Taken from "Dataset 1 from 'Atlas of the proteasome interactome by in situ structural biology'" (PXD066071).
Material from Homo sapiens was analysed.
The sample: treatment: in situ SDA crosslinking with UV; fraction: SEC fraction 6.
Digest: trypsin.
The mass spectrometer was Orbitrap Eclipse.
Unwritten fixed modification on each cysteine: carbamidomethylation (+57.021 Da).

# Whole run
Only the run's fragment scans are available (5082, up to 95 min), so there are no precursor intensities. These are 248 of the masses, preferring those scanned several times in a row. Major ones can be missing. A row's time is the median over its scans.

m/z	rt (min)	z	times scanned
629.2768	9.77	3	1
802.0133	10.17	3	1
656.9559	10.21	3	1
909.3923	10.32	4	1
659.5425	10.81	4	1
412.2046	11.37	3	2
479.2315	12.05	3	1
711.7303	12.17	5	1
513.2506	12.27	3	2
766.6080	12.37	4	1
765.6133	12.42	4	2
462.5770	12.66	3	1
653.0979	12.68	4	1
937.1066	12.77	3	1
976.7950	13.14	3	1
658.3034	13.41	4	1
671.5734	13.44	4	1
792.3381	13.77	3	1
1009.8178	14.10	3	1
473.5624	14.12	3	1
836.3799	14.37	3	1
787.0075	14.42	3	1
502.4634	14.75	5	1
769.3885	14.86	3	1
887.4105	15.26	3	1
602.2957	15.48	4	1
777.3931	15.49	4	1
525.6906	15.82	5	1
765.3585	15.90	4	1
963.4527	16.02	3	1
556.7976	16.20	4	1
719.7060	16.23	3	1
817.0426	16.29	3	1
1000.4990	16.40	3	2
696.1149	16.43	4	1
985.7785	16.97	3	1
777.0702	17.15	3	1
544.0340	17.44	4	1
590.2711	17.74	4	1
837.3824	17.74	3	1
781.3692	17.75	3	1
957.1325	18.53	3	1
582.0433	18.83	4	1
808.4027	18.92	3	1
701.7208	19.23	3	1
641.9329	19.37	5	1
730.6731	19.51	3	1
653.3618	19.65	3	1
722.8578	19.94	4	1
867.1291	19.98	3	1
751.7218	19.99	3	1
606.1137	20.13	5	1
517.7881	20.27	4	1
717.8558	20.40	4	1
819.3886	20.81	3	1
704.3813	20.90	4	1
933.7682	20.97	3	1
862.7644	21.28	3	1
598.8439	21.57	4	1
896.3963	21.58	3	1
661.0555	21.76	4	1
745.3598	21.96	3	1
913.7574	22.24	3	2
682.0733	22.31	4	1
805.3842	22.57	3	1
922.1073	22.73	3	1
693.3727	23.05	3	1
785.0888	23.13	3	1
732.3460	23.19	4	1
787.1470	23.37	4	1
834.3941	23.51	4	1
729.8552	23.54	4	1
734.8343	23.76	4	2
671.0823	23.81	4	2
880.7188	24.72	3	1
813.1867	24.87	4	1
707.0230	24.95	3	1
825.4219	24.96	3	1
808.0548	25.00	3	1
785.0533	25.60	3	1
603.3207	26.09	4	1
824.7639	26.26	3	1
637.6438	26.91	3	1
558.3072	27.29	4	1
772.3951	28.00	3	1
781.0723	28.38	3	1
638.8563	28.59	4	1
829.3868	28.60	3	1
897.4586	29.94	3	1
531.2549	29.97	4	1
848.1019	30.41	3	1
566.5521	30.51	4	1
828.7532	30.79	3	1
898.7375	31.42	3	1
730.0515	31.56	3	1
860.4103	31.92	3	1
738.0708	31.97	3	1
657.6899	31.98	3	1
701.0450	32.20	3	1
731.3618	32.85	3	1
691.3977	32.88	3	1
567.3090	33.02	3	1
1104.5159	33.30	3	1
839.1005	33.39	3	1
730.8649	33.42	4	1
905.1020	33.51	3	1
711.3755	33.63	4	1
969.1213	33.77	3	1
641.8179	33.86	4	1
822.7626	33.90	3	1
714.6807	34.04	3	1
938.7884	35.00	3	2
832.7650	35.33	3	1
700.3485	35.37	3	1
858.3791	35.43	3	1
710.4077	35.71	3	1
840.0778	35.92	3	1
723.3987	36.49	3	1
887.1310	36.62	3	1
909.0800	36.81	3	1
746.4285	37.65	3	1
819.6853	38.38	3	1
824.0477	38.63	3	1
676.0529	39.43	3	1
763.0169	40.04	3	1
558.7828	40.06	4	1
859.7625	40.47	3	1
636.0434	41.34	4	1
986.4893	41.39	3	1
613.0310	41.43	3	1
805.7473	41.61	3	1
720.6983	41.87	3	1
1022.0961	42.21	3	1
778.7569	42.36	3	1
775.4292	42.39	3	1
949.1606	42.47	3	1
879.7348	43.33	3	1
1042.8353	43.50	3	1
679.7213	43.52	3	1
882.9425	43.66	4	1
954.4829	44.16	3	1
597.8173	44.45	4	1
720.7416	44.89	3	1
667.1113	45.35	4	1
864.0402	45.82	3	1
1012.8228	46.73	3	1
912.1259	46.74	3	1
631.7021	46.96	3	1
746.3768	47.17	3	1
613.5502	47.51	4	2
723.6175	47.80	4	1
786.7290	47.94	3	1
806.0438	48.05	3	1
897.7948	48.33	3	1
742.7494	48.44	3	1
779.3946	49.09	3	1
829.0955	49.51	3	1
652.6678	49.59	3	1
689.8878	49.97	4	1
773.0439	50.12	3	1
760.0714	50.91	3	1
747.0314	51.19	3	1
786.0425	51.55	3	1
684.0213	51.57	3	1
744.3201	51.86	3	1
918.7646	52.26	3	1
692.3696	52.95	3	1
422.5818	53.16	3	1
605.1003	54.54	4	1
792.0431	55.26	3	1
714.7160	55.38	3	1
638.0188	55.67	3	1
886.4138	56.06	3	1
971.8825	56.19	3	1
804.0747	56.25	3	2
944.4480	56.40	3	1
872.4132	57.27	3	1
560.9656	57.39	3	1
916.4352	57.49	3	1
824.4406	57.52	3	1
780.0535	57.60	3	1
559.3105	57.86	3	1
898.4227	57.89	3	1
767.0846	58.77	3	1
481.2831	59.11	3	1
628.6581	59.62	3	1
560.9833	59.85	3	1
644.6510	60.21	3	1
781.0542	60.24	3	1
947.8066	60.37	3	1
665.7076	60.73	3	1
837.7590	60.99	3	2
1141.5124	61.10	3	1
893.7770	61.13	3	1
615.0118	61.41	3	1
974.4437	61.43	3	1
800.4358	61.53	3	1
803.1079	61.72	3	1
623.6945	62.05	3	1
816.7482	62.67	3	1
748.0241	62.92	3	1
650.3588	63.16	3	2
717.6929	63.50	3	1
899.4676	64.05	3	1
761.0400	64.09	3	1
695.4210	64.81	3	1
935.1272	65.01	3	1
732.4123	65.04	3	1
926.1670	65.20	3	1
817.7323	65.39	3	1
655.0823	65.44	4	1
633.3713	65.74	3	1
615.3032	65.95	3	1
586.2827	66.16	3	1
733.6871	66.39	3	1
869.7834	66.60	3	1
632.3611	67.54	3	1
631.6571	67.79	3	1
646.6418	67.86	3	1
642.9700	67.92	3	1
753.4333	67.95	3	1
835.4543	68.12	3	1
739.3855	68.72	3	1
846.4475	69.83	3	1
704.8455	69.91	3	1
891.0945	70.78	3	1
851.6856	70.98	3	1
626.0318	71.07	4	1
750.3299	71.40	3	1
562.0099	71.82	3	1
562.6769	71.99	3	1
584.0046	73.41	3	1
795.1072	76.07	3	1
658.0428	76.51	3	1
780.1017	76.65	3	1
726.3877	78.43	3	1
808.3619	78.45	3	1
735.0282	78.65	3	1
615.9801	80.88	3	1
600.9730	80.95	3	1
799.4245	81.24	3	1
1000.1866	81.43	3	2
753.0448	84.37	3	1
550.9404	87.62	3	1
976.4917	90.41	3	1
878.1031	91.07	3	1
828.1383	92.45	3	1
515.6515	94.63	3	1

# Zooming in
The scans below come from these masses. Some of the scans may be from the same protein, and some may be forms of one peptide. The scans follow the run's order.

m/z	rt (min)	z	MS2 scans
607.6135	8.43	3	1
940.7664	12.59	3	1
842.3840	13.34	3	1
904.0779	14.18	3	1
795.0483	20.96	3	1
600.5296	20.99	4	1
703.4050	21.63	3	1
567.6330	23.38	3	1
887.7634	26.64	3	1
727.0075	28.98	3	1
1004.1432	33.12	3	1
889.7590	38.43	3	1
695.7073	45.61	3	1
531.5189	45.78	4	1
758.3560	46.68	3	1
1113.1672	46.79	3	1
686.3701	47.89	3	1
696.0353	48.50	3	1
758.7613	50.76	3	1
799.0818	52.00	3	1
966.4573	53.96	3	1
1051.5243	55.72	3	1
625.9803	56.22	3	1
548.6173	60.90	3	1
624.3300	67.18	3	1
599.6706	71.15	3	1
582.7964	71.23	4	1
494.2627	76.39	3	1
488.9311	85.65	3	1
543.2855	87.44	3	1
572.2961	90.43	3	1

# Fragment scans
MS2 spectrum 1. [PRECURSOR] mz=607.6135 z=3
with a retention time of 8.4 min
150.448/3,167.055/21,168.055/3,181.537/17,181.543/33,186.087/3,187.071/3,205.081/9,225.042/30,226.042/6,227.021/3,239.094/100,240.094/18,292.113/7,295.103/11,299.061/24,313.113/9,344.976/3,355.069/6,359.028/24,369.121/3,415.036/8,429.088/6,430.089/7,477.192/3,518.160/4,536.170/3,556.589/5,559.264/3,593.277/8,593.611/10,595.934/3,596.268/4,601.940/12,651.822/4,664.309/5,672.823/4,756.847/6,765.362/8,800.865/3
Likeliest peptide: not identified

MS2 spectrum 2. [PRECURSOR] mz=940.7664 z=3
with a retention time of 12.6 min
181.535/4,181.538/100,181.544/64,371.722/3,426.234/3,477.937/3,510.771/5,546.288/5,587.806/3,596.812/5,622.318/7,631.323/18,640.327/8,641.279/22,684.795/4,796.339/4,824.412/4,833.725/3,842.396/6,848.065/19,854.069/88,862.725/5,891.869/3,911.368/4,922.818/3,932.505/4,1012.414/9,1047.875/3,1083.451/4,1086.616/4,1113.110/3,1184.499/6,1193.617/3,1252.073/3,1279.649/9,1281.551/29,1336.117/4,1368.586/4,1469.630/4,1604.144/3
Likeliest peptide: no peptide assigned

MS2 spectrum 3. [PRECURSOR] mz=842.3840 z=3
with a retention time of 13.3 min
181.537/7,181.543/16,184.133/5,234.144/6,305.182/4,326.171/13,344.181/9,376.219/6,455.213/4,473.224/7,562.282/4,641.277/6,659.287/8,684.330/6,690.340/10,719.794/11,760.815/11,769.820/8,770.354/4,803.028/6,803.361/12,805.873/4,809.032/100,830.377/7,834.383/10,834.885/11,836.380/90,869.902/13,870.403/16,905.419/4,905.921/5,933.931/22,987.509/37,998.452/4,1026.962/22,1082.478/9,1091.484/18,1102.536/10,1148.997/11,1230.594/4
Likeliest peptide: K[Succinyl]DEGEGAAGAGDHKDPSLGAGEAASK
Est. probability: 40%
Also possible: other (prob. 60%)
From: A-kinase anchor protein 12 (AKAP12, Q02952), if the peptide is right
What each peak is: 234.144 y2, 305.182 y3, 376.219 y4, 562.282 y6, 690.340 y8, 760.815 b15-H2O^2, 769.820 b15^2, 836.380 precursor-H2O^3, 987.509 y11, 1102.536 y12

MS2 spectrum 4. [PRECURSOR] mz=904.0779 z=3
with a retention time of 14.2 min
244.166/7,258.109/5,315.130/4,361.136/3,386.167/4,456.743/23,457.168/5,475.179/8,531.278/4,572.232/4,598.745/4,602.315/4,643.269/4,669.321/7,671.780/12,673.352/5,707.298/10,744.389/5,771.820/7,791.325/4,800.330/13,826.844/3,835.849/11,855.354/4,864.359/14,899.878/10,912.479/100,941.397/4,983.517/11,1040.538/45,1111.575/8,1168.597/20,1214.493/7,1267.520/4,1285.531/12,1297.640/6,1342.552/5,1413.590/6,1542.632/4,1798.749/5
Likeliest peptide: SGESGGPPGSQDSAAGAEGAGAPAAAASAEPK
Est. probability: 99%
From: Ubiquilin-1 (UBQLN1, Q9UMX0)
What each peak is: 244.166 y2, 258.109 internal-GAE, 315.130 internal-GAEG, 361.136 b4, 456.743 y10^2, 457.168 b6-H2O, 475.179 b6, 531.278 y5, 572.232 b7, 602.315 y6, 673.352 y7, 744.389 y8, 912.479 y10, 941.397 b11, 983.517 y11, 1040.538 y12, 1111.575 y13, 1168.597 y14, 1214.493 b14, 1267.520 b15-H2O, 1285.531 b15, 1297.640 y15, 1342.552 b16, 1413.590 b17, 1542.632 b18, 1798.749 b22

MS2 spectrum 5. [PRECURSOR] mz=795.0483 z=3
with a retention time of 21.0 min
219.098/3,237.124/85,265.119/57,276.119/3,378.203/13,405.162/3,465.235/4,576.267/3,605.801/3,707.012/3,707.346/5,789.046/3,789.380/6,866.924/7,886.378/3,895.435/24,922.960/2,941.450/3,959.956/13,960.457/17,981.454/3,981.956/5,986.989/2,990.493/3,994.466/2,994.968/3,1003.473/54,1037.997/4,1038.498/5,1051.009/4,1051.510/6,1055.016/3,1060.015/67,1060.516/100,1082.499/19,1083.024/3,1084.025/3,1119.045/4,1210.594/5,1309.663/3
Likeliest peptide: TYLSEGPYYVKPVSTTAVEGAE with a sodium ion in place of a proton (+21.982 Da) (unlocalised)
Est. probability: 90%
From: 26S proteasome non-ATPase regulatory subunit 5 (PSMD5, Q16401)
What each peak is: 219.098 y2, 237.124 a2, 265.119 b2, 276.119 y3, 378.203 b3, 465.235 b4, 576.267 b5-H2O, 605.801 y12^2, 707.012 y20^3, 707.346 y20^3 M+1, 789.046 precursor-H2O^3, 789.380 precursor-NH3^3, 866.924 y16^2, 886.378 y9, 895.435 y17^2, 959.956 y18^2, 960.457 y18^2 M+1, 994.466 y19-H2O^2, 994.968 y19-NH3^2, 1003.473 y19^2, 1051.009 y20-H2O^2, 1051.510 y20-NH3^2, 1060.015 y20^2, 1060.516 y20^2 M+1, 1082.499 y11, 1083.024 b20^2, 1210.594 y12, 1309.663 y13

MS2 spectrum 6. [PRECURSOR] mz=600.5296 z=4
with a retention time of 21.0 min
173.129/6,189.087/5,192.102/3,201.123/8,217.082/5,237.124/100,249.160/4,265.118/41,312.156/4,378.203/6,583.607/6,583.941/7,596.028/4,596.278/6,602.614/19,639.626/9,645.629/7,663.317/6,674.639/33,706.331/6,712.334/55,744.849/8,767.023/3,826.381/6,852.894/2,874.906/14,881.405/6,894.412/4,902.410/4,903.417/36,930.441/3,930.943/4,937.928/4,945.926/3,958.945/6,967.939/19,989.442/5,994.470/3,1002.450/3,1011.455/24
Likeliest peptide: TYLSEGPYYVKPVSTTAVEGAE and a calcium ion in place of two protons (+37.947 Da), position not fixed by the fragments
Est. probability: 40%
Also possible: other (prob. 60%)
From: 26S proteasome non-ATPase regulatory subunit 5 (PSMD5, Q16401), if the peptide is right
What each peak is: 173.129 internal-LS-CO, 189.087 internal-ST, 201.123 internal-LS, 217.082 internal-SE, 237.124 a2, 265.118 b2, 378.203 b3, 596.028 precursor-H2O^4, 596.278 precursor-NH3^4, 663.317 y13^2, 744.849 y14^2, 826.381 y15^2, 874.906 y16^2, 894.412 y17-H2O^2, 903.417 y17^2, 967.939 y18^2, 1002.450 y19-H2O^2, 1011.455 y19^2

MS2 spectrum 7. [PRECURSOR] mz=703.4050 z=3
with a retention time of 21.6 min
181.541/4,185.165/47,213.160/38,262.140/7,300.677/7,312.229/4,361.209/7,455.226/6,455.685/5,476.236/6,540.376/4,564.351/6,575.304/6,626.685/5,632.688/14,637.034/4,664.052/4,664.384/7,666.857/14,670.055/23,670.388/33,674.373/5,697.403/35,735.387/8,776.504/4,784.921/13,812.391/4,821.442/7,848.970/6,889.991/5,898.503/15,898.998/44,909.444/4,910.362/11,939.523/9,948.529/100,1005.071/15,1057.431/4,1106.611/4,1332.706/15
Likeliest peptide: not identified

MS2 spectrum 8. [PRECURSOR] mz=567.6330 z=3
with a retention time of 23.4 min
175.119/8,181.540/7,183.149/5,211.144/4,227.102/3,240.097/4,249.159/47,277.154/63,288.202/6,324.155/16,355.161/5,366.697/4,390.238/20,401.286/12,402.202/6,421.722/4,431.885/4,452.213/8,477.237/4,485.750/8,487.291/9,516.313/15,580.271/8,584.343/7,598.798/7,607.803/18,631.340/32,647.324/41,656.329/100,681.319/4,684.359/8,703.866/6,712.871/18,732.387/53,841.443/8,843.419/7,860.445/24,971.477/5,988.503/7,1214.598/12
Likeliest peptide: LYLPPEQQTDDLLR
Est. probability: 99%
From: 26S proteasome non-ATPase regulatory subunit 5 (PSMD5, Q16401)
What each peak is: 175.119 y1, 183.149 internal-LP-CO, 211.144 internal-LP, 227.102 internal-PE, 249.159 a2, 277.154 b2, 288.202 y2, 324.155 internal-PPE, 355.161 internal-PEQ, 366.697 y6^2, 390.238 b3, 401.286 y3, 421.722 y7-H2O^2, 452.213 internal-PPEQ, 485.750 y8-H2O^2, 487.291 b4, 516.313 y4, 580.271 internal-PPEQQ, 584.343 b5, 598.798 y10-H2O^2, 607.803 y10^2, 631.340 y5, 647.324 y11-H2O^2, 656.329 y11^2, 681.319 internal-PPEQQT, 703.866 y12-H2O^2, 712.871 y12^2, 732.387 y6, 841.443 b7, 843.419 y7-NH3, 860.445 y7, 971.477 y8-NH3, 988.503 y8, 1214.598 y10

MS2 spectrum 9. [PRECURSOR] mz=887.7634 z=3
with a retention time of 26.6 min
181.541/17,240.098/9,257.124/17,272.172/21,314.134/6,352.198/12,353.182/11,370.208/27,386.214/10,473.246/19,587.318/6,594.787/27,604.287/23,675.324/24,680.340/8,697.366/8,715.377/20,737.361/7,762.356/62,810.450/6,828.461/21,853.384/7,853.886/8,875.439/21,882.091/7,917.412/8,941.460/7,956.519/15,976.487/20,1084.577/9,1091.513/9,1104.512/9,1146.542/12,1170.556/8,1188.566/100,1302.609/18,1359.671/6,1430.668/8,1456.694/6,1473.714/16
Likeliest peptide: QQLPTFLQQM[Oxidation]QNPDTLSAMSNPR
Est. probability: 99%
From: Ubiquilin-1 (UBQLN1, Q9UMX0)
What each peak is: 240.098 b2-NH3, 257.124 b2, 272.172 y2, 314.134 internal-PDT, 352.198 b3-H2O, 353.182 b3-NH3, 370.208 b3, 386.214 y3, 473.246 y4, 587.318 internal-PTFLQ, 594.787 y11^2, 604.287 y5, 675.324 y6, 697.366 b6-H2O, 715.377 b6, 762.356 y7, 810.450 b7-H2O, 828.461 b7, 853.384 y15^2, 853.886 y15^2 M+1, 875.439 y8, 882.091 precursor-NH3^3, 917.412 y16^2, 956.519 b8, 976.487 y9, 1084.577 b9, 1091.513 y10, 1146.542 y20^2, 1170.556 y11-H2O, 1188.566 y11, 1302.609 y12, 1359.671 b11, 1430.668 y13, 1456.694 b12-NH3, 1473.714 b12

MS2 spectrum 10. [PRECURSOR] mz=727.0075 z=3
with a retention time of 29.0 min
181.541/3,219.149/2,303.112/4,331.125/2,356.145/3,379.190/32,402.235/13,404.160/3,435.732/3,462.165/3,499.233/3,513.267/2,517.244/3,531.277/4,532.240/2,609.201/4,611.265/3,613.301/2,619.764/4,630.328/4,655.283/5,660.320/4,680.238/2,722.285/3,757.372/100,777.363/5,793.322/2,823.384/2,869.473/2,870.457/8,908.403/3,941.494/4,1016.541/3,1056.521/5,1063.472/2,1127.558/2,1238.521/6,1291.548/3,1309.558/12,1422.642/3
Likeliest peptide: NGMTLLM[Oxidation]MGSADALPEEPSAK
Est. probability: 90%
Also possible: NGMTLLMM[Oxidation]GSADALPEEPSAK (prob. 5%)
Same sequence; the site is what is uncertain.
From: Ubiquitin carboxyl-terminal hydrolase 14 (USP14, P54578)
What each peak is (top candidate): 303.112 b3, 331.125 internal-GSAD, 356.145 internal-PEE, 379.190 y7^2, 402.235 y4, 404.160 b4, 435.732 y8^2, 499.233 b5-H2O, 513.267 y5-H2O, 517.244 b5, 531.277 y5, 611.265 internal-PEEPSA, 613.301 b6-NH3, 630.328 b6, 660.320 y6, 757.372 y7, 777.363 b7, 823.384 y16-NH3^2, 870.457 y8, 908.403 b8, 941.494 y9, 1056.521 y10, 1127.558 y11, 1238.521 b12, 1291.548 b13-H2O, 1309.558 b13, 1422.642 b14

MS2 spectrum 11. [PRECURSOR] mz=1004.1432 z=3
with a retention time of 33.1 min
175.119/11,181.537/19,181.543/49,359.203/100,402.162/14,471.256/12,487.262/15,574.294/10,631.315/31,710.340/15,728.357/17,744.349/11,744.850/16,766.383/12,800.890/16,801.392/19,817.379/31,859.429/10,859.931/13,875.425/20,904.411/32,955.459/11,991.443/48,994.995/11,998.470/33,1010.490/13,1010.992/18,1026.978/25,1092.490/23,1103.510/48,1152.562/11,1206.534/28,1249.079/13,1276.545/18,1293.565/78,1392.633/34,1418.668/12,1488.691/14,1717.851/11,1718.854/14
Likeliest peptide: LSAAQEQFGGNPFASLVSNTSSGEGSQPSR
Est. probability: 99%
From: Ubiquilin-1 (UBQLN1, Q9UMX0)
What each peak is: 175.119 y1, 359.203 y3, 402.162 internal-EGSQ, 471.256 b5, 487.262 y4, 574.294 y5, 631.315 y6, 710.340 b7-H2O, 728.357 b7, 744.349 y15-H2O^2, 744.850 y15-NH3^2, 817.379 y8, 875.425 b8, 904.411 y9, 991.443 y10, 998.470 precursor-NH3^3, 1092.490 y11, 1103.510 b11, 1206.534 y12, 1276.545 y13-NH3, 1293.565 y13, 1392.633 y14, 1418.668 b14, 1717.851 b17, 1718.854 b17 M+1

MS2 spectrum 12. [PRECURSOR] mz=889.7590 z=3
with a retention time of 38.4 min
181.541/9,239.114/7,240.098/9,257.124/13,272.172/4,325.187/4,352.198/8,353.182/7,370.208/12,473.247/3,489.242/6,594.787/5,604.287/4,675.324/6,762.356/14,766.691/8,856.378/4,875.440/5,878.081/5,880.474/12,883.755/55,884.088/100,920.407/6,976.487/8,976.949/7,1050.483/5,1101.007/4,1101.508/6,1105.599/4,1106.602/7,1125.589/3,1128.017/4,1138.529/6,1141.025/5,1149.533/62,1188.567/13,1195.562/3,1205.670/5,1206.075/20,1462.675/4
Likeliest peptide: no confident match

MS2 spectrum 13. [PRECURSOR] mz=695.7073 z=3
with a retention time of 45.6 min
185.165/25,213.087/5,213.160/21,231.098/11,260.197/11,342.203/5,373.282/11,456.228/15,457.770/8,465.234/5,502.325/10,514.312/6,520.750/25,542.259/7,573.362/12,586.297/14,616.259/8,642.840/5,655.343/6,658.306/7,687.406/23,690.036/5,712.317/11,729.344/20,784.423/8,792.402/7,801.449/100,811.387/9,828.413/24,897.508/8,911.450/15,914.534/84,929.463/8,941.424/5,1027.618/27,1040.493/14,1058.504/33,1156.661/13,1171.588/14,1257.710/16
Likeliest peptide: IVENSDAVTEILNNAELLK
Est. probability: 99%
From: 26S proteasome non-ATPase regulatory subunit 5 (PSMD5, Q16401)
What each peak is: 185.165 a2, 213.087 internal-TE-H2O, 213.160 b2, 231.098 internal-TE, 260.197 y2, 342.203 b3, 373.282 y3, 457.770 y8^2, 502.325 y4, 514.312 y9^2, 573.362 y5, 658.306 b6, 687.406 y6, 690.036 precursor-NH3^3, 712.317 b7-NH3, 729.344 b7, 784.423 y7-NH3, 801.449 y7, 811.387 b8-NH3, 828.413 b8, 897.508 y8-NH3, 911.450 b9-H2O, 914.534 y8, 929.463 b9, 1027.618 y9, 1040.493 b10-H2O, 1058.504 b10, 1156.661 y10, 1171.588 b11, 1257.710 y11

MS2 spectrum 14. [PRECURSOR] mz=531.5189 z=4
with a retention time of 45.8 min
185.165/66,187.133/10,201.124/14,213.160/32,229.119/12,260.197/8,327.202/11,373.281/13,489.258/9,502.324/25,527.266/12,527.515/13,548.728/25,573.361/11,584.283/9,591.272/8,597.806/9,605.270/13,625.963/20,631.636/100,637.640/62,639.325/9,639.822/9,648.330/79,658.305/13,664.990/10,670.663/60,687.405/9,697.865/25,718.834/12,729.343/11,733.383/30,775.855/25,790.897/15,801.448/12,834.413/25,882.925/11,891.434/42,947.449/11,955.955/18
Relative to scan 13, this peptide measures about 37.95 Da heavier. The peaks in common include that scan's b6, b7, y2, y3, y4, y5, y6 and y7.
Likeliest peptide: IVENSDAVTEILNNAELLK with a calcium ion in place of two protons (+37.947 Da); the site is not settled
Est. probability: 90%
From: 26S proteasome non-ATPase regulatory subunit 5 (PSMD5, Q16401)
What each peak is: 185.165 a2, 201.124 internal-VT, 213.160 b2, 229.119 internal-VE, 260.197 y2, 373.281 y3, 502.324 y4, 527.266 precursor-NH3^4, 527.515 precursor-NH3^4 M+1, 573.361 y5, 597.806 y10^2, 639.325 y11-H2O^2, 639.822 y11-NH3^2, 648.330 y11^2, 658.305 b6, 687.405 y6, 697.865 y12^2, 729.343 b7, 733.383 y13^2, 790.897 y14^2, 801.448 y7, 834.413 y15^2, 882.925 y16-NH3^2, 891.434 y16^2, 947.449 y17-NH3^2, 955.955 y17^2

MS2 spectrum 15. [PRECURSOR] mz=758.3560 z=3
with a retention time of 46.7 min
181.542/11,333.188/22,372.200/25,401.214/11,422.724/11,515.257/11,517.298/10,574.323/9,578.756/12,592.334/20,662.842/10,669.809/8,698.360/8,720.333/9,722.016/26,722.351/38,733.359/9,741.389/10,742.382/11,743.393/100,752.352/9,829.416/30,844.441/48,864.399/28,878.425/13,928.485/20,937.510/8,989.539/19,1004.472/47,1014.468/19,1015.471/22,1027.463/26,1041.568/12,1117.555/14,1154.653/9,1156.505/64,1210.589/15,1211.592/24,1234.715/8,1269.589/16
Likeliest peptide: FPLM[Oxidation]LDMYELCTPELQEK
Est. probability: 85%
Also possible: other (prob. 15%)
From: Ubiquitin carboxyl-terminal hydrolase 14 (USP14, P54578)
What each peak is: 372.200 y6^2, 422.724 y7^2, 517.298 y4, 733.359 b6, 743.393 y6, 752.352 precursor-H2O^3, 844.441 y7, 864.399 b7, 1004.472 y8, 1027.463 b8, 1117.555 y9, 1156.505 b9, 1269.589 b10
Probably mixed in: IAIPGLAGAGNSVLLVSNLNPER [z=3] - 401.214 y3, 515.257 y4, 742.382 y6, 829.416 y7, 928.485 y8, 1041.568 y9, 1154.653 y10, 1234.715 b14

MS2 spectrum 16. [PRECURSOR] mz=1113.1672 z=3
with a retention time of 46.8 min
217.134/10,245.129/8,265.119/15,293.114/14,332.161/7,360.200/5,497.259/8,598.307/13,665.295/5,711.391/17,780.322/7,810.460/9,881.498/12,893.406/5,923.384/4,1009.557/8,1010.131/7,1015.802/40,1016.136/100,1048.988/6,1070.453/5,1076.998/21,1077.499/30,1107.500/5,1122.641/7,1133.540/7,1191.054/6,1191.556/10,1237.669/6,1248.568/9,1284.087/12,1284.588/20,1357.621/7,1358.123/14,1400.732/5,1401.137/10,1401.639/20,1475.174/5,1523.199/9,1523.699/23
Likeliest peptide: YEPFSFADDIGSNNCGYYDLQAVLTHQGR
Est. probability: 99%
From: Ubiquitin carboxyl-terminal hydrolase 14 (USP14, P54578)
What each peak is: 265.119 a2, 293.114 b2, 332.161 internal-PFS, 360.200 y3, 497.259 y4, 598.307 y5, 665.295 internal-PFSFAD, 711.391 y6, 810.460 y7, 881.498 y8, 1009.557 y9, 1015.802 y27^3, 1016.136 y27^3 M+1, 1076.998 y19^2, 1077.499 y19^2 M+1, 1107.500 precursor-NH3^3, 1122.641 y10, 1133.540 y20^2, 1191.054 y21^2, 1191.556 y21^2 M+1, 1237.669 y11, 1248.568 y22^2, 1284.087 y23^2, 1284.588 y23^2 M+1, 1357.621 y24^2, 1358.123 y24^2 M+1, 1400.732 y12, 1401.137 y25^2, 1401.639 y25^2 M+1, 1523.199 y27^2, 1523.699 y27^2 M+1

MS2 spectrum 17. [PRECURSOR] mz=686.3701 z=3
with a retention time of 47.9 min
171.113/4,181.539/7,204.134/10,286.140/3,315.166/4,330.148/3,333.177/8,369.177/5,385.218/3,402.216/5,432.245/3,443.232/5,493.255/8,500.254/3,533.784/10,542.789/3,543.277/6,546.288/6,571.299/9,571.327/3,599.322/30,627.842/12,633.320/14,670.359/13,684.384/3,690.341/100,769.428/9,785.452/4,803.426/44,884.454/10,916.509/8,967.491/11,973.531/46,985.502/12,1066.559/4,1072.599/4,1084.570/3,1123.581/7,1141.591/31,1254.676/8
Likeliest peptide: PTMIGVAVDTVGILGSNVEGK
Est. probability: 99%
From: 26S proteasome non-ATPase regulatory subunit 5 (PSMD5, Q16401)
What each peak is: 171.113 a2, 204.134 y2, 286.140 internal-AVD, 315.166 y3-H2O, 330.148 b3, 333.177 y3, 402.216 y8^2, 432.245 y4, 443.232 b4, 500.254 b5, 546.288 y5, 571.327 a6, 599.322 b6, 633.320 y6, 670.359 b7, 690.341 y7, 769.428 b8, 803.426 y8, 884.454 b9, 916.509 y9, 967.491 b10-H2O, 973.531 y10, 985.502 b10, 1066.559 b11-H2O, 1072.599 y11, 1084.570 b11, 1123.581 b12-H2O, 1141.591 b12, 1254.676 b13

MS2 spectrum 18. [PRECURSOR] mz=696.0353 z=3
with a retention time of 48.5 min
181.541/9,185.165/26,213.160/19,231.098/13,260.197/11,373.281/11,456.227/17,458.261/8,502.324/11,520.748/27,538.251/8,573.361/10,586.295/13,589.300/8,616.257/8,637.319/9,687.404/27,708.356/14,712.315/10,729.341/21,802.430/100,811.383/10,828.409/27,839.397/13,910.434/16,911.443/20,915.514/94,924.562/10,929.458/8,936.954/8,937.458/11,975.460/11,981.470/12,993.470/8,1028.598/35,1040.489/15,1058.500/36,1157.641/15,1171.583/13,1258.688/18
Relative to scan 13, the neutral mass is about 0.98 Da heavier. Recurring here: that scan's b9, b10, b11, y2, y3, y4, y5 and y6. Shifted by that mass, divided by the ion's charge: that scan's y7 to 802.430, y8 to 915.514, y8^2 to 458.261, y9 to 1028.598, y10 to 1157.641.
Likeliest peptide: IVENSDAVTEILN[Deamidated]NAELLK
Est. probability: 95%
From: 26S proteasome non-ATPase regulatory subunit 5 (PSMD5, Q16401)
What each peak is: 185.165 a2, 213.160 b2, 231.098 internal-TE, 260.197 y2, 373.281 y3, 458.261 y8^2, 502.324 y4, 573.361 y5, 687.404 y6, 712.315 b7-NH3, 729.341 b7, 802.430 y7, 811.383 b8-NH3, 828.409 b8, 911.443 b9-H2O, 915.514 y8, 929.458 b9, 1028.598 y9, 1040.489 b10-H2O, 1058.500 b10, 1157.641 y10, 1171.583 b11, 1258.688 y11

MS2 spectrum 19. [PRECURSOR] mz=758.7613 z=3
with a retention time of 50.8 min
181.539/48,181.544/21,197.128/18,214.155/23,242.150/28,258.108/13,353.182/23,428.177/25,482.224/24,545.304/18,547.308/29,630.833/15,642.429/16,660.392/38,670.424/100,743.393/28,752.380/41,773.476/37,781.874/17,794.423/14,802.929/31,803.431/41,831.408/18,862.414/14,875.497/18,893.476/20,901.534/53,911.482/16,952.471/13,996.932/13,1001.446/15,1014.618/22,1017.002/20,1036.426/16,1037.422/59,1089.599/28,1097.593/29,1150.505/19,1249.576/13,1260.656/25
Likeliest peptide: RSLLSIPNTDYIQLLSEIAK
Est. probability: 90%
From: Interferon-inducible double-stranded RNA-dependent protein kinase activator A (PRKRA, O75569)
What each peak is: 428.177 internal-PNTD, 547.308 y5, 630.833 b11^2, 642.429 a6, 660.392 y6, 670.424 b6, 773.476 y7, 794.423 y14-NH3^2, 802.929 y14^2, 803.431 y14^2 M+1, 901.534 y8, 1014.618 y9, 1097.593 b10, 1260.656 b11

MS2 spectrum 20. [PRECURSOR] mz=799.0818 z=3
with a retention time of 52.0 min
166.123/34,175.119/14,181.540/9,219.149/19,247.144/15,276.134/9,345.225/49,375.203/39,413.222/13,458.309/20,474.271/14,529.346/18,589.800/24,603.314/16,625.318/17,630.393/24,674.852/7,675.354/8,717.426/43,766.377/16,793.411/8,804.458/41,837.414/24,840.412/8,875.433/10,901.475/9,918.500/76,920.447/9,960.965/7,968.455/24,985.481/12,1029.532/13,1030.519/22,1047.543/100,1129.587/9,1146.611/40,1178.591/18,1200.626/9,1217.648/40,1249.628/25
Likeliest peptide: no confident match

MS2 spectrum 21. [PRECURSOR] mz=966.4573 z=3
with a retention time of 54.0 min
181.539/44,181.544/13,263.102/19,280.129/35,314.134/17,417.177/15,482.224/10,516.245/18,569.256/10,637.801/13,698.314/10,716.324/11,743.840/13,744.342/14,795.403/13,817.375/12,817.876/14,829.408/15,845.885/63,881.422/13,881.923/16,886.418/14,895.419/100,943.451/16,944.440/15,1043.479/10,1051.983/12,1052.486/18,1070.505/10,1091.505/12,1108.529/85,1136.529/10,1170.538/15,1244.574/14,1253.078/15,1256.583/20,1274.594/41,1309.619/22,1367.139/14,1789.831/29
Likeliest peptide: TISHFHYTTWPDFGVPESPASFLNF
Est. probability: 90%
From: Tyrosine-protein phosphatase non-receptor type 2 (PTPN2, P17706)
What each peak is: 263.102 y2-NH3, 280.129 y2, 314.134 internal-PES, 417.177 internal-PDFG, 482.224 internal-PESPA, 516.245 internal-PDFGV, 569.256 internal-PESPAS, 637.801 b10^2, 743.840 b12^2, 744.342 b12^2 M+1, 795.403 y7, 817.375 b13^2, 817.876 b13^2 M+1, 845.885 b14^2, 886.418 b7, 895.419 b15^2, 1051.983 b18^2, 1052.486 b18^2 M+1, 1070.505 b9-H2O, 1091.505 y10-NH3, 1108.529 y10, 1170.538 b21-H2O^2, 1253.078 b22^2, 1256.583 b10-H2O, 1274.594 b10, 1309.619 b23^2, 1789.831 b15

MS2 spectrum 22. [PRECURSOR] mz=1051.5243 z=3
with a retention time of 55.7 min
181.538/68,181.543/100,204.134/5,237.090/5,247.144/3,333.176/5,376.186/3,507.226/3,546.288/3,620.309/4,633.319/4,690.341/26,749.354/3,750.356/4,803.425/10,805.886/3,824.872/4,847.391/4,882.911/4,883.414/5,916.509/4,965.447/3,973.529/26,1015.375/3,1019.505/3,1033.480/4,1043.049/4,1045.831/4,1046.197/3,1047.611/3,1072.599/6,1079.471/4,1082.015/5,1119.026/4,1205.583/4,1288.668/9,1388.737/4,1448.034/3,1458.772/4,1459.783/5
Likeliest peptide: VFEMIESQDPTM[Oxidation]IGVAVDTVGILGSNVEGK as its M+1 isotope
Est. probability: 98%
From: 26S proteasome non-ATPase regulatory subunit 5 (PSMD5, Q16401)
What each peak is: 204.134 y2, 247.144 b2, 333.176 y3, 376.186 b3, 507.226 b4, 546.288 y5, 620.309 b5, 633.319 y6, 690.341 y7, 749.354 b6, 750.356 b6 M+1, 803.425 y8, 916.509 y9, 973.529 y10, 1072.599 y11, 1079.471 b9, 1288.668 y13, 1458.772 y15, 1459.783 y15 M+1

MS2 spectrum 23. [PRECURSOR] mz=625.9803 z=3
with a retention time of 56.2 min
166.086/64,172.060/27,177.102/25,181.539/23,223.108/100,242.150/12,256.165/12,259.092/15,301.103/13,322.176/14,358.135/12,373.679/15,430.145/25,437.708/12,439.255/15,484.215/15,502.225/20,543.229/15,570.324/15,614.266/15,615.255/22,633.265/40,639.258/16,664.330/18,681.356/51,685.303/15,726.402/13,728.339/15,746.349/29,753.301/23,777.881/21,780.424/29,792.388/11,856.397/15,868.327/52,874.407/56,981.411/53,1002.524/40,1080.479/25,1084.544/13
Likeliest peptide: AGGSASAMLQPLLDNQVGF
Est. probability: 90%
From: Proteasome subunit beta type-1 (PSMB1, P20618)
What each peak is: 166.086 y1, 223.108 y2, 242.150 internal-LQ, 322.176 y3, 358.135 internal-DNQ, 439.255 internal-PLLD, 484.215 b7-H2O, 502.225 b7, 615.255 b8-H2O, 633.265 b8, 681.356 internal-PLLDNQ, 728.339 b9-H2O, 746.349 b9, 792.388 y7, 856.397 b10-H2O, 874.407 b10, 1002.524 y9, 1084.544 b12

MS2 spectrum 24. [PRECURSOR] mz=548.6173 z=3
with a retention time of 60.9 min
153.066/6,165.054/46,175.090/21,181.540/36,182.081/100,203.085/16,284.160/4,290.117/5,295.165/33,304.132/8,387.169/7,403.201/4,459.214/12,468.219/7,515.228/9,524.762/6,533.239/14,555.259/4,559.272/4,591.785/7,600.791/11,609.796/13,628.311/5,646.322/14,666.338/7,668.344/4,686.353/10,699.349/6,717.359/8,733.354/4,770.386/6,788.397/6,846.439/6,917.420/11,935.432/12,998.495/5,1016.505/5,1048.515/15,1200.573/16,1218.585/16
Likeliest peptide: AMTTGAIAAM[Oxidation]LSTILY
Est. probability: 99%
From: Proteasome subunit beta type-1 (PSMB1, P20618)
What each peak is: 175.090 a2, 182.081 y1, 203.085 b2, 290.117 internal-AAM[Oxidation], 295.165 y2, 304.132 b3, 387.169 b4-H2O, 403.201 internal-IAAM[Oxidation], 515.228 b6-H2O, 533.239 b6, 628.311 b7-H2O, 646.322 b7, 699.349 b8-H2O, 717.359 b8, 770.386 b9-H2O, 788.397 b9, 917.420 b10-H2O, 935.432 b10, 1048.515 b11, 1218.585 b13-H2O

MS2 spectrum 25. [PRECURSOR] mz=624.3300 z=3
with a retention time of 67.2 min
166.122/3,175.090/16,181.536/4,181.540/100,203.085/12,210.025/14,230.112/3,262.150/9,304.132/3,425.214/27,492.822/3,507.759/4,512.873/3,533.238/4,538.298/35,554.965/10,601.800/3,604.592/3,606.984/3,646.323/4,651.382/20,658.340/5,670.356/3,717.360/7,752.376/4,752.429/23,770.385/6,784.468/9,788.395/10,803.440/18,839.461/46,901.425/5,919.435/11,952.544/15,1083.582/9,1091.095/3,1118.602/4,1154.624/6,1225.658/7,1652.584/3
Compared with scan 24, the neutral mass is about 227.14 Da heavier. Shared peaks include that scan's b2, b3, b6, b7, b8 and b9.
Likeliest peptide: AMTTGAIAAMLSTILYSR
Est. probability: 99%
From: Proteasome subunit beta type-1 (PSMB1, P20618)
What each peak is: 175.090 a2, 203.085 b2, 230.112 internal-TGA, 262.150 y2, 304.132 b3, 425.214 y3, 533.238 b6, 538.298 y4, 646.323 b7, 651.382 y5, 717.360 b8, 752.429 y6, 770.385 b9-H2O, 788.395 b9, 839.461 y7, 901.425 b10-H2O, 919.435 b10, 952.544 y8, 1083.582 y9, 1154.624 y10, 1225.658 y11

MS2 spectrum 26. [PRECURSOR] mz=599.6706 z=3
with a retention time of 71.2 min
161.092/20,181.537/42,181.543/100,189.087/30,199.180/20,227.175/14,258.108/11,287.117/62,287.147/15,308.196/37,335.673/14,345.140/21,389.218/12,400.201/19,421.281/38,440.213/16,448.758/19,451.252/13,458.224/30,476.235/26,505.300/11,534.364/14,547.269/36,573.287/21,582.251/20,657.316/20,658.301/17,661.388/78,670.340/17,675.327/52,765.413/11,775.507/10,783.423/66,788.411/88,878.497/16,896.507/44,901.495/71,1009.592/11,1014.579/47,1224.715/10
Likeliest peptide: TSSSIPPIILLQFLHM
Est. probability: 99%
From: Ubiquitin carboxyl-terminal hydrolase 14 (USP14, P54578)
What each peak is: 161.092 a2, 189.087 b2, 199.180 internal-II-CO, 227.175 internal-II, 258.108 b3-H2O, 287.117 y2, 308.196 internal-IPP, 345.140 b4-H2O, 389.218 internal-LQF, 400.201 y3, 421.281 internal-IPPI, 451.252 y7^2, 458.224 b5-H2O, 476.235 b5, 534.364 internal-PPIIL, 547.269 y4, 573.287 b6, 658.301 y5-NH3, 661.388 y11^2, 670.340 b7, 675.327 y5, 765.413 b8-H2O, 783.423 b8, 788.411 y6, 878.497 b9-H2O, 896.507 b9, 901.495 y7, 1009.592 b10, 1014.579 y8, 1224.715 y10

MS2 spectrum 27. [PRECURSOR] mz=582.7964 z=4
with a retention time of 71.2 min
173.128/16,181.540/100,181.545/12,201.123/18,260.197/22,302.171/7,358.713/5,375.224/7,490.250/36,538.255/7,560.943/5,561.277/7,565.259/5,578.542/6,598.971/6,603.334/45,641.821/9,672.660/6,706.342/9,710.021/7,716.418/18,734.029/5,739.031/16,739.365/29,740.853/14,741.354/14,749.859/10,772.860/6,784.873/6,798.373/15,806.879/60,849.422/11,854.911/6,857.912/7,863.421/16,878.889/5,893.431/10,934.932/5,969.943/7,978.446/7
Likeliest peptide: ISLTQAGLEALFESNLLDDLK, carrying a calcium ion in place of two protons (+37.947 Da) at an undetermined site
Est. probability: 40%
Also possible: other (prob. 60%)
From: 26S proteasome non-ATPase regulatory subunit 5 (PSMD5, Q16401), if the peptide is right
What each peak is: 173.128 a2, 201.123 b2, 260.197 y2, 302.171 y5^2, 358.713 y6^2, 375.224 y3, 490.250 y4, 578.542 precursor-NH3^4, 603.334 y5, 716.418 y6, 772.860 y13^2, 857.912 y15^2, 893.431 y16^2

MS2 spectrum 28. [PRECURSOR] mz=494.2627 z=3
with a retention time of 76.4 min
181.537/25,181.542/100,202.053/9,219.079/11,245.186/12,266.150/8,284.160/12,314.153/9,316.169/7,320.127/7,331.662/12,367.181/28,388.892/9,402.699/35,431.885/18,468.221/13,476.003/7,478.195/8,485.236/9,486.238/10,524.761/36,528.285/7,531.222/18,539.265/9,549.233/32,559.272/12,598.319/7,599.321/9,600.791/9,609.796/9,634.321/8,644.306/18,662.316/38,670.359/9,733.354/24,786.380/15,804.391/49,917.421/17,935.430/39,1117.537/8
Likeliest peptide: AM[Oxidation]TTGAIAAMLSTIL
Est. probability: 99%
From: Proteasome subunit beta type-1 (PSMB1, P20618)
What each peak is: 219.079 b2, 245.186 y2, 316.169 internal-AML, 320.127 b3, 478.195 b5, 485.236 b6-CH4SO, 531.222 b6-H2O, 549.233 b6, 598.319 b7-CH4SO, 634.321 a7, 644.306 b7-H2O, 662.316 b7, 733.354 b8, 786.380 b9-H2O, 804.391 b9, 917.421 b10-H2O, 935.430 b10, 1117.537 b12-H2O

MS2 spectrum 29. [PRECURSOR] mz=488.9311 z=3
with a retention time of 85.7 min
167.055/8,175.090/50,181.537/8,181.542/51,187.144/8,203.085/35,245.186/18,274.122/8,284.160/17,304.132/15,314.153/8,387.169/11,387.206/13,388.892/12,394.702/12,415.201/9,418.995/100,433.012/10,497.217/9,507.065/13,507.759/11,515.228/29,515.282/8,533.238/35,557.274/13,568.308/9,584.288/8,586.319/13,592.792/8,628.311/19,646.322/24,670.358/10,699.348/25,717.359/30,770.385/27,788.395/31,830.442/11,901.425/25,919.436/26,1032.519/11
Against scan 28, this peptide measures about 15.99 Da lighter. Shared peaks include scan 28's y2. Shifted by that mass: scan 28's b2 to 203.085, b3 to 304.132, b6 to 533.238, b7 to 646.322, b8 to 717.359.
Likeliest peptide: AMTTGAIAAMLSTIL
Est. probability: 99%
From: Proteasome subunit beta type-1 (PSMB1, P20618)
What each peak is: 175.090 a2, 203.085 b2, 245.186 y2, 274.122 internal-AAM, 304.132 b3, 387.169 b4-H2O, 387.206 internal-IAAM, 515.228 b6-H2O, 533.238 b6, 628.311 b7-H2O, 646.322 b7, 699.348 b8-H2O, 717.359 b8, 770.385 b9-H2O, 788.395 b9, 901.425 b10-H2O, 919.436 b10, 1032.519 b11

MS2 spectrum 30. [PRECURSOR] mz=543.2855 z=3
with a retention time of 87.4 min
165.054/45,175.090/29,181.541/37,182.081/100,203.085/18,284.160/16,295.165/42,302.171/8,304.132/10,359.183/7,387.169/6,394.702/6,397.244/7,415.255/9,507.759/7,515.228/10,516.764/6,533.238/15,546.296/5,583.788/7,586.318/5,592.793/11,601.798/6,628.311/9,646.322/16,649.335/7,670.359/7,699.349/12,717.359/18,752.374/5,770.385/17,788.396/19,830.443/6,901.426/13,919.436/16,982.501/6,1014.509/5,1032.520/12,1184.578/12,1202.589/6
Relative to scan 24, the neutral mass is about 16.00 Da lighter. The peaks in common include scan 24's b2, b3, b6, b7, b8, b9, y1 and y2. Shifted by that mass: scan 24's b10 to 919.436, b11 to 1032.520.
Likeliest peptide: AMTTGAIAAMLSTILY
Est. probability: 99%
From: Proteasome subunit beta type-1 (PSMB1, P20618)
What each peak is: 175.090 a2, 182.081 y1, 203.085 b2, 284.160 internal-LST-H2O, 295.165 y2, 302.171 internal-LST, 304.132 b3, 387.169 b4-H2O, 415.255 internal-LSTI, 515.228 b6-H2O, 533.238 b6, 628.311 b7-H2O, 646.322 b7, 699.349 b8-H2O, 717.359 b8, 770.385 b9-H2O, 788.396 b9, 901.426 b10-H2O, 919.436 b10, 1014.509 b11-H2O, 1032.520 b11, 1202.589 b13-H2O

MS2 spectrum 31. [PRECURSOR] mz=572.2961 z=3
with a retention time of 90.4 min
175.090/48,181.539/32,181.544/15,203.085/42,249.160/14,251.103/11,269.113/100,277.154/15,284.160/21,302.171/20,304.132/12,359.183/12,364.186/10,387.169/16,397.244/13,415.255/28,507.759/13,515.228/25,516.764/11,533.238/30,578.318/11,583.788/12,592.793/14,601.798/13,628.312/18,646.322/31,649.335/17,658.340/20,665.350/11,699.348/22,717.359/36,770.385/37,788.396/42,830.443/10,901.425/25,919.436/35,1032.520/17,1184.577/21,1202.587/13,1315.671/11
Against scan 30, this peptide measures about 87.03 Da heavier. The peaks in common include scan 30's b2, b3, b6, b7, b8, b9, b10 and b11. Moved by the same mass: that scan's y1 to 269.113 (y2 here).
Likeliest peptide: AMTTGAIAAMLSTILYS
Est. probability: 99%
From: Proteasome subunit beta type-1 (PSMB1, P20618)
What each peak is: 175.090 a2, 203.085 b2, 249.160 internal-LY-CO, 251.103 y2-H2O, 269.113 y2, 277.154 internal-LY, 284.160 internal-LST-H2O, 302.171 internal-LST, 304.132 b3, 364.186 y3-H2O, 387.169 b4-H2O, 415.255 internal-LSTI, 515.228 b6-H2O, 533.238 b6, 578.318 y5-H2O, 628.312 b7-H2O, 646.322 b7, 665.350 y6-H2O, 699.348 b8-H2O, 717.359 b8, 770.385 b9-H2O, 788.396 b9, 901.425 b10-H2O, 919.436 b10, 1032.520 b11, 1202.587 b13-H2O, 1315.671 b14-H2O

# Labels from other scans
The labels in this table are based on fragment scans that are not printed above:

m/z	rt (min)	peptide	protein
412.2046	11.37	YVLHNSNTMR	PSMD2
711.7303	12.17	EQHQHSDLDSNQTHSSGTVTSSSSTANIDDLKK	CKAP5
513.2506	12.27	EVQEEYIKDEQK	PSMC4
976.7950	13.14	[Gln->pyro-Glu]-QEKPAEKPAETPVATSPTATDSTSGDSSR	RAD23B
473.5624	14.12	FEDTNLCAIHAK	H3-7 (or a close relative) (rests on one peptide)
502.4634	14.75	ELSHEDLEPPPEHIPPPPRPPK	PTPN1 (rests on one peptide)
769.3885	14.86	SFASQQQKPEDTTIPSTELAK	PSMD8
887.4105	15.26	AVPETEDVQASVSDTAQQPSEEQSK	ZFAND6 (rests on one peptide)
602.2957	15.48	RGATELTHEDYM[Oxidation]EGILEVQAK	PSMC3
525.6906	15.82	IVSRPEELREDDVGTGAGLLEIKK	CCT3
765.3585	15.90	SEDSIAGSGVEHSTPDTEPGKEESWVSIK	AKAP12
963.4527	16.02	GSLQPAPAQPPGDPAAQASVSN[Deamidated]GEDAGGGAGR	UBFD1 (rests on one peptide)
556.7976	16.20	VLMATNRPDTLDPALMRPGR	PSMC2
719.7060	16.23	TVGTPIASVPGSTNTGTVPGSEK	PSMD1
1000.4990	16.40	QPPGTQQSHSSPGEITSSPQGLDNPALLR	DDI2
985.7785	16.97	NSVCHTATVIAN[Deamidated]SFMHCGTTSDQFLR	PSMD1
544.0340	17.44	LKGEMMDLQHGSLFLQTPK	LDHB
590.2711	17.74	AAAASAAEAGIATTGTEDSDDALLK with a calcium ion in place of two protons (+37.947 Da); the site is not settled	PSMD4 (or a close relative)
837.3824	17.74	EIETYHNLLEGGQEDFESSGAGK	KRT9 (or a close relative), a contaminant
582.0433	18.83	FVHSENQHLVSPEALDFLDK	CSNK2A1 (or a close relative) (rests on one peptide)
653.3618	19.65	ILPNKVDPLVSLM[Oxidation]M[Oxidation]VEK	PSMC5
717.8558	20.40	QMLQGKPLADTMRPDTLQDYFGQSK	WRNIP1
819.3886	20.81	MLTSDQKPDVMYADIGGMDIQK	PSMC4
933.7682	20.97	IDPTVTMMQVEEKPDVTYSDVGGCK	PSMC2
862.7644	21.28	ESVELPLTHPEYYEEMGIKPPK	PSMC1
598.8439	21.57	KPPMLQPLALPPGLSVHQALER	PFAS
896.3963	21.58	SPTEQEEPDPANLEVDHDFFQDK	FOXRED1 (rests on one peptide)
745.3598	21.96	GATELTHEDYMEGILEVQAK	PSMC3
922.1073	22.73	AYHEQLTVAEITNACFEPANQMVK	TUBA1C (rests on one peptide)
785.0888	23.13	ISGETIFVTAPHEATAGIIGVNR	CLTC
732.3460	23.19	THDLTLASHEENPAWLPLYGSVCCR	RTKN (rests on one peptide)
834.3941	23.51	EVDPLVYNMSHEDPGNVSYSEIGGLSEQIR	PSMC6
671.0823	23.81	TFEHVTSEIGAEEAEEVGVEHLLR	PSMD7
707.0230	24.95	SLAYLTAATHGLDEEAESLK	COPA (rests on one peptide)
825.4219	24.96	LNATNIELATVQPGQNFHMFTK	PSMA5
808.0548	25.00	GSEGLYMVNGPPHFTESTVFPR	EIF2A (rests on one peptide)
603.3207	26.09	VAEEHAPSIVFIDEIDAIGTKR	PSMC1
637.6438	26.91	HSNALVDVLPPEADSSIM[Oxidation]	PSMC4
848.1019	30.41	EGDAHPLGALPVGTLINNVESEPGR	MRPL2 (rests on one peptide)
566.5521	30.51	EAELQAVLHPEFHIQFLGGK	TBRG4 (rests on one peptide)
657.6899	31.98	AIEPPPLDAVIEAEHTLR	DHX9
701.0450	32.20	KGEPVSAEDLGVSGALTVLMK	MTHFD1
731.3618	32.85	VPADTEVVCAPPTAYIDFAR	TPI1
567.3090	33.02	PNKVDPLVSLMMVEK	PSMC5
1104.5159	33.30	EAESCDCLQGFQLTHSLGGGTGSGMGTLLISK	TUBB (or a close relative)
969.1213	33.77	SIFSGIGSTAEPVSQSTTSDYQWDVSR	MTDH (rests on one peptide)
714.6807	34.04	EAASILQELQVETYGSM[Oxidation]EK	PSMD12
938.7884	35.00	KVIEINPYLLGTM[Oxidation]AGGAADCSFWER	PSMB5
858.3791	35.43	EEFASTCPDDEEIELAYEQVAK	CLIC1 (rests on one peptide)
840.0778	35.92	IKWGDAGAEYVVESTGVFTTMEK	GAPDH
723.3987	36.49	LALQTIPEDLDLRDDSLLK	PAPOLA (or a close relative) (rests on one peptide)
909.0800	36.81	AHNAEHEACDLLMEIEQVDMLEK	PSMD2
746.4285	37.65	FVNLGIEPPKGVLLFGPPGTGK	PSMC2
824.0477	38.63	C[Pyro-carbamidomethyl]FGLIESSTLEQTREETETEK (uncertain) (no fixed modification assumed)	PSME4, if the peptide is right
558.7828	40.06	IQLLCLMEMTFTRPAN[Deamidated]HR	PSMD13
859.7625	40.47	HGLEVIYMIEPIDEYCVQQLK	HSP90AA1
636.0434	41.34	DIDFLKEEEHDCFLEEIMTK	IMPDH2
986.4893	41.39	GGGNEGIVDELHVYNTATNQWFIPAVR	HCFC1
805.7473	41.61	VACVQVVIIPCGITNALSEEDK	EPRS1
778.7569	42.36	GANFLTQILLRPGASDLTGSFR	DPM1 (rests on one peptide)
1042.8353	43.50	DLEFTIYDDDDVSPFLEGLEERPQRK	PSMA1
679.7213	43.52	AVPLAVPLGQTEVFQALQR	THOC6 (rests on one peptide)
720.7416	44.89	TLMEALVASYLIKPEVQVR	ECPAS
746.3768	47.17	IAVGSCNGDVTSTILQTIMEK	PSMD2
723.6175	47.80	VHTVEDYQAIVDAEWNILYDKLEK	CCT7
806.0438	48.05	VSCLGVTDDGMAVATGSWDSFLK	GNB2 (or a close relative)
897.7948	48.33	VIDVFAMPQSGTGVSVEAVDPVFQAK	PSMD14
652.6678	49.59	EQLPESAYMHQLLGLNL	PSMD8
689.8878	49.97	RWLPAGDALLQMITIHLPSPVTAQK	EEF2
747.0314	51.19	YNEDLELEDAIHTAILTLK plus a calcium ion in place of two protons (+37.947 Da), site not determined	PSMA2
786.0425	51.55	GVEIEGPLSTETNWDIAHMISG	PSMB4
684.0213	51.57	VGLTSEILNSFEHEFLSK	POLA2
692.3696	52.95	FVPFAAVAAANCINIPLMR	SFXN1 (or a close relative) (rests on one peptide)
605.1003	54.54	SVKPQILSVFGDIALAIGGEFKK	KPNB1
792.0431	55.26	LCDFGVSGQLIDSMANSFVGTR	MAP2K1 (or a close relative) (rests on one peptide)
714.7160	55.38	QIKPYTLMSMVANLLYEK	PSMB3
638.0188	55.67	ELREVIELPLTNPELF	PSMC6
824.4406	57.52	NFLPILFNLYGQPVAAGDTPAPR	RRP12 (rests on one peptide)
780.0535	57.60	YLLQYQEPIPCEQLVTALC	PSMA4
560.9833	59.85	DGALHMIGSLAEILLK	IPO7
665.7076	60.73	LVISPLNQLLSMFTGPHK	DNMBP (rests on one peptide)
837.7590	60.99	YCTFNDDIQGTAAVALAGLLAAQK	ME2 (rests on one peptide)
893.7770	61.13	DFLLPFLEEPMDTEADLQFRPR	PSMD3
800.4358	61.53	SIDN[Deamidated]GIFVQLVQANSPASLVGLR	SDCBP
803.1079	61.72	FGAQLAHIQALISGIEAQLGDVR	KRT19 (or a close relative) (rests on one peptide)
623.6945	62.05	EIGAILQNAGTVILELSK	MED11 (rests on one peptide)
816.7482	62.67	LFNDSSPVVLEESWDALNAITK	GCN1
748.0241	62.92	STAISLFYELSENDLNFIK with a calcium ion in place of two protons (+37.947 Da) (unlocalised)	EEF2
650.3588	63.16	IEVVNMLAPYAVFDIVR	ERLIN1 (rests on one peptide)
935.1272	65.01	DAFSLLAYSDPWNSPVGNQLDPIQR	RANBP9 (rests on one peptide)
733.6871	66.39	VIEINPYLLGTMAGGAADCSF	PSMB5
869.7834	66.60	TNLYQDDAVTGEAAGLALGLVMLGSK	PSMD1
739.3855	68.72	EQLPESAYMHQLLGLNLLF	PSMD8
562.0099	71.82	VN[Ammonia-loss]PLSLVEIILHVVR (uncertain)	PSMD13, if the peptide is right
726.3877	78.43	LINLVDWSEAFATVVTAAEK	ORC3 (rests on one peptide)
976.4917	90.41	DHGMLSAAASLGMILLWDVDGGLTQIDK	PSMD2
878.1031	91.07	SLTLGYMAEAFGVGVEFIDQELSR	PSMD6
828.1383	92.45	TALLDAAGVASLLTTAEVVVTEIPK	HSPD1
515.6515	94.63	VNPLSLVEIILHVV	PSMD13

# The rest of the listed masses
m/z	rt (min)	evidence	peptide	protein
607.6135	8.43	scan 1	no label	-
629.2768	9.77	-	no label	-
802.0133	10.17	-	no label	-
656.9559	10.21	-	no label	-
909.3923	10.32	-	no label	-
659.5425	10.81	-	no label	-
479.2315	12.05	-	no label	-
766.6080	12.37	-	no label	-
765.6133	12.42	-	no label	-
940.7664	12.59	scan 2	no label	-
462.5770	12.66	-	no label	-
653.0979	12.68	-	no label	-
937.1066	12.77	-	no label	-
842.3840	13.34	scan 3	K[Succinyl]DEGEGAAGAGDHKDPSLGAGEAASK (only a guess)	AKAP12, if the peptide is right
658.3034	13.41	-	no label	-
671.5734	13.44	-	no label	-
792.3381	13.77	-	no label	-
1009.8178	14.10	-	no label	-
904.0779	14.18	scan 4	SGESGGPPGSQDSAAGAEGAGAPAAAASAEPK	UBQLN1
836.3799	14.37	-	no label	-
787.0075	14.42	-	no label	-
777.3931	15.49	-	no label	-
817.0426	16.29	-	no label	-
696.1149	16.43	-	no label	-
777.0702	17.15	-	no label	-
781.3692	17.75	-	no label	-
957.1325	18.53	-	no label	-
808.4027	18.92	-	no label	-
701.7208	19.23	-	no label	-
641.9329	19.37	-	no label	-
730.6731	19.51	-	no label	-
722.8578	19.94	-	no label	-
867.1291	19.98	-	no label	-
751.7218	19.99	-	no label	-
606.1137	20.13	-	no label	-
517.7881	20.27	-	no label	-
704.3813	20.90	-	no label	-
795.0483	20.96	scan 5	TYLSEGPYYVKPVSTTAVEGAE with a sodium ion in place of a proton (+21.982 Da); the site is not settled	PSMD5
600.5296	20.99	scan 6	TYLSEGPYYVKPVSTTAVEGAE with a calcium ion in place of two protons (+37.947 Da) (unlocalised) (only a guess)	PSMD5, if the peptide is right
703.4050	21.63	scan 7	no label	-
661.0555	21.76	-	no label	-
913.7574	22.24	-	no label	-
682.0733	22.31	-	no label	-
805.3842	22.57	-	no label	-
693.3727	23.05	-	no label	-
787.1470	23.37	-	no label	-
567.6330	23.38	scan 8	LYLPPEQQTDDLLR	PSMD5
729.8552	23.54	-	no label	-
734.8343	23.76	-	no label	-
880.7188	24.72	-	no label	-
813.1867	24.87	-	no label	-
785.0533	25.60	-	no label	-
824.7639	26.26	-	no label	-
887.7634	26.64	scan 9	QQLPTFLQQM[Oxidation]QNPDTLSAMSNPR	UBQLN1
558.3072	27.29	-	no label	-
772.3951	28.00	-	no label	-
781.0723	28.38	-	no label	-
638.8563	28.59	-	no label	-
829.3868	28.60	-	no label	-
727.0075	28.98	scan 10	NGMTLLM[Oxidation]MGSADALPEEPSAK (site uncertain)	USP14
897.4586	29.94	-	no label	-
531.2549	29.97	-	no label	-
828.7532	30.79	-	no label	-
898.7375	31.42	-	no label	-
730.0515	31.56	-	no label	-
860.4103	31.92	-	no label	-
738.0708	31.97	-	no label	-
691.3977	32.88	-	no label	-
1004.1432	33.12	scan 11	LSAAQEQFGGNPFASLVSNTSSGEGSQPSR	UBQLN1
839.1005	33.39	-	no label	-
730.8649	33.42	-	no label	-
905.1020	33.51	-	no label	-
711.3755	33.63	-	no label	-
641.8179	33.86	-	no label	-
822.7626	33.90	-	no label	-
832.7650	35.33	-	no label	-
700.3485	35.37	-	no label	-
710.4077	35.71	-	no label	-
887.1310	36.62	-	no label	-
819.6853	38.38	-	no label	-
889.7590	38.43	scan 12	no label	-
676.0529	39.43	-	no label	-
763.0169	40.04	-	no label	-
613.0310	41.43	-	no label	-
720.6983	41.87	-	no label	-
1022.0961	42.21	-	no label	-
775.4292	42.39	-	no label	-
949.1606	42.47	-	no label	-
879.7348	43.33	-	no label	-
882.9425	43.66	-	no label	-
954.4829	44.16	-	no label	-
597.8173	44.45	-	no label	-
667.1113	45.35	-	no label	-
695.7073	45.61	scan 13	IVENSDAVTEILNNAELLK	PSMD5
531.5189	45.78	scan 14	IVENSDAVTEILNNAELLK, carrying a calcium ion in place of two protons (+37.947 Da) at an undetermined site	PSMD5
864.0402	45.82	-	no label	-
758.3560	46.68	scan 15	FPLM[Oxidation]LDMYELCTPELQEK	USP14
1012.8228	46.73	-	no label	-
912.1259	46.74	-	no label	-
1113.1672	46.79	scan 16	YEPFSFADDIGSNNCGYYDLQAVLTHQGR	USP14
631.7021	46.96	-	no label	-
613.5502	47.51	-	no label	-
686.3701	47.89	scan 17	PTMIGVAVDTVGILGSNVEGK	PSMD5
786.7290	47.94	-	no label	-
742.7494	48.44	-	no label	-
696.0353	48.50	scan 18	IVENSDAVTEILN[Deamidated]NAELLK	PSMD5
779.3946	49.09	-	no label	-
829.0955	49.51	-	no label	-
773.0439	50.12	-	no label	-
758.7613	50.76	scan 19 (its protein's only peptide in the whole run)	RSLLSIPNTDYIQLLSEIAK	PRKRA (rests on one peptide)
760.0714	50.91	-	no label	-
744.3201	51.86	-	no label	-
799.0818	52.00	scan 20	no label	-
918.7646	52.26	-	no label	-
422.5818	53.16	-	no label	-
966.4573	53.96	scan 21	TISHFHYTTWPDFGVPESPASFLNF	PTPN2
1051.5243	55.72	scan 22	VFEMIESQDPTM[Oxidation]IGVAVDTVGILGSNVEGK as its M+1 isotope	PSMD5
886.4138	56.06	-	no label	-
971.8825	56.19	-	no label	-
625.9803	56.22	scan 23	AGGSASAMLQPLLDNQVGF	PSMB1
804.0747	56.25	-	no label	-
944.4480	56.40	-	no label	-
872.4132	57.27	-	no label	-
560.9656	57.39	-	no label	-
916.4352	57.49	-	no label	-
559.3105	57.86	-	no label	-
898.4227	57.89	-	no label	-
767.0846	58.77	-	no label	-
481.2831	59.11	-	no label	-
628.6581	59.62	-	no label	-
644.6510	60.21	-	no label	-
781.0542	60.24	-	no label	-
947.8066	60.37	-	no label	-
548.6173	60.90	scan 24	AMTTGAIAAM[Oxidation]LSTILY	PSMB1
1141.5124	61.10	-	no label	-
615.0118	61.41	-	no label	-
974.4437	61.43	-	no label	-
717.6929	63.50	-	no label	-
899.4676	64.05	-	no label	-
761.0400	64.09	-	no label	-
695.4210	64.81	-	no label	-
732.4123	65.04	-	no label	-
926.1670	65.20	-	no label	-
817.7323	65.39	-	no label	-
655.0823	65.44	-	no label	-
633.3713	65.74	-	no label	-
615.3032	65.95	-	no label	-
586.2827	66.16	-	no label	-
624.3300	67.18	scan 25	AMTTGAIAAMLSTILYSR	PSMB1
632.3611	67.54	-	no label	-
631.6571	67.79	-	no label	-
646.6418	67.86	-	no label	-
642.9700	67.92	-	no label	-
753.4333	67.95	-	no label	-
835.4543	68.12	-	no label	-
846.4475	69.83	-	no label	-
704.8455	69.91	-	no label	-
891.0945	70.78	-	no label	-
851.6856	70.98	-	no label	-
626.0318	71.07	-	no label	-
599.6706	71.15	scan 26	TSSSIPPIILLQFLHM	USP14
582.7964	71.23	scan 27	ISLTQAGLEALFESNLLDDLK with a calcium ion in place of two protons (+37.947 Da) (unlocalised) (only a guess)	PSMD5, if the peptide is right
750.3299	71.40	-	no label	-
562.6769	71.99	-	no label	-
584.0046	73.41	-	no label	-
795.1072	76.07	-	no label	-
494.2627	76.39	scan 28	AM[Oxidation]TTGAIAAMLSTIL	PSMB1
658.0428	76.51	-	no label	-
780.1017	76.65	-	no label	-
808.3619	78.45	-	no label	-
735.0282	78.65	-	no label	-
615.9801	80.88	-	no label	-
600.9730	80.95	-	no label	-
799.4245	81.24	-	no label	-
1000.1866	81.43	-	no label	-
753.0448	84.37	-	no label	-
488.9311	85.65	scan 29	AMTTGAIAAMLSTIL	PSMB1
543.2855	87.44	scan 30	AMTTGAIAAMLSTILY	PSMB1
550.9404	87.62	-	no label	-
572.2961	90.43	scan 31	AMTTGAIAAMLSTILYS	PSMB1

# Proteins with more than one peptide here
- Scans 4, 9 and 11: 3 peptides of Ubiquilin-1 (UBQLN1, Q9UMX0). These scans cover residues 4-35, 284-313 and 436-458 of its 589 residues.
- Scans 5, 8, 13, 14, 17, 18 and 22: 5 peptides of 26S proteasome non-ATPase regulatory subunit 5 (PSMD5, Q16401). These scans cover residues 110-128, 300-329, 369-382 and 483-504 of its 504 residues. Scans 6 and 27 may belong here too.
- Scans 10, 15, 16 and 26: 4 peptides of Ubiquitin carboxyl-terminal hydrolase 14 (USP14, P54578). These scans cover residues 65-85, 166-181, 349-366 and 401-429 of its 494 residues.
- Scans 23, 24, 25, 28, 29, 30 and 31: 5 peptides of Proteasome subunit beta type-1 (PSMB1, P20618). These scans cover residues 110-127 and 165-183 of its 241 residues.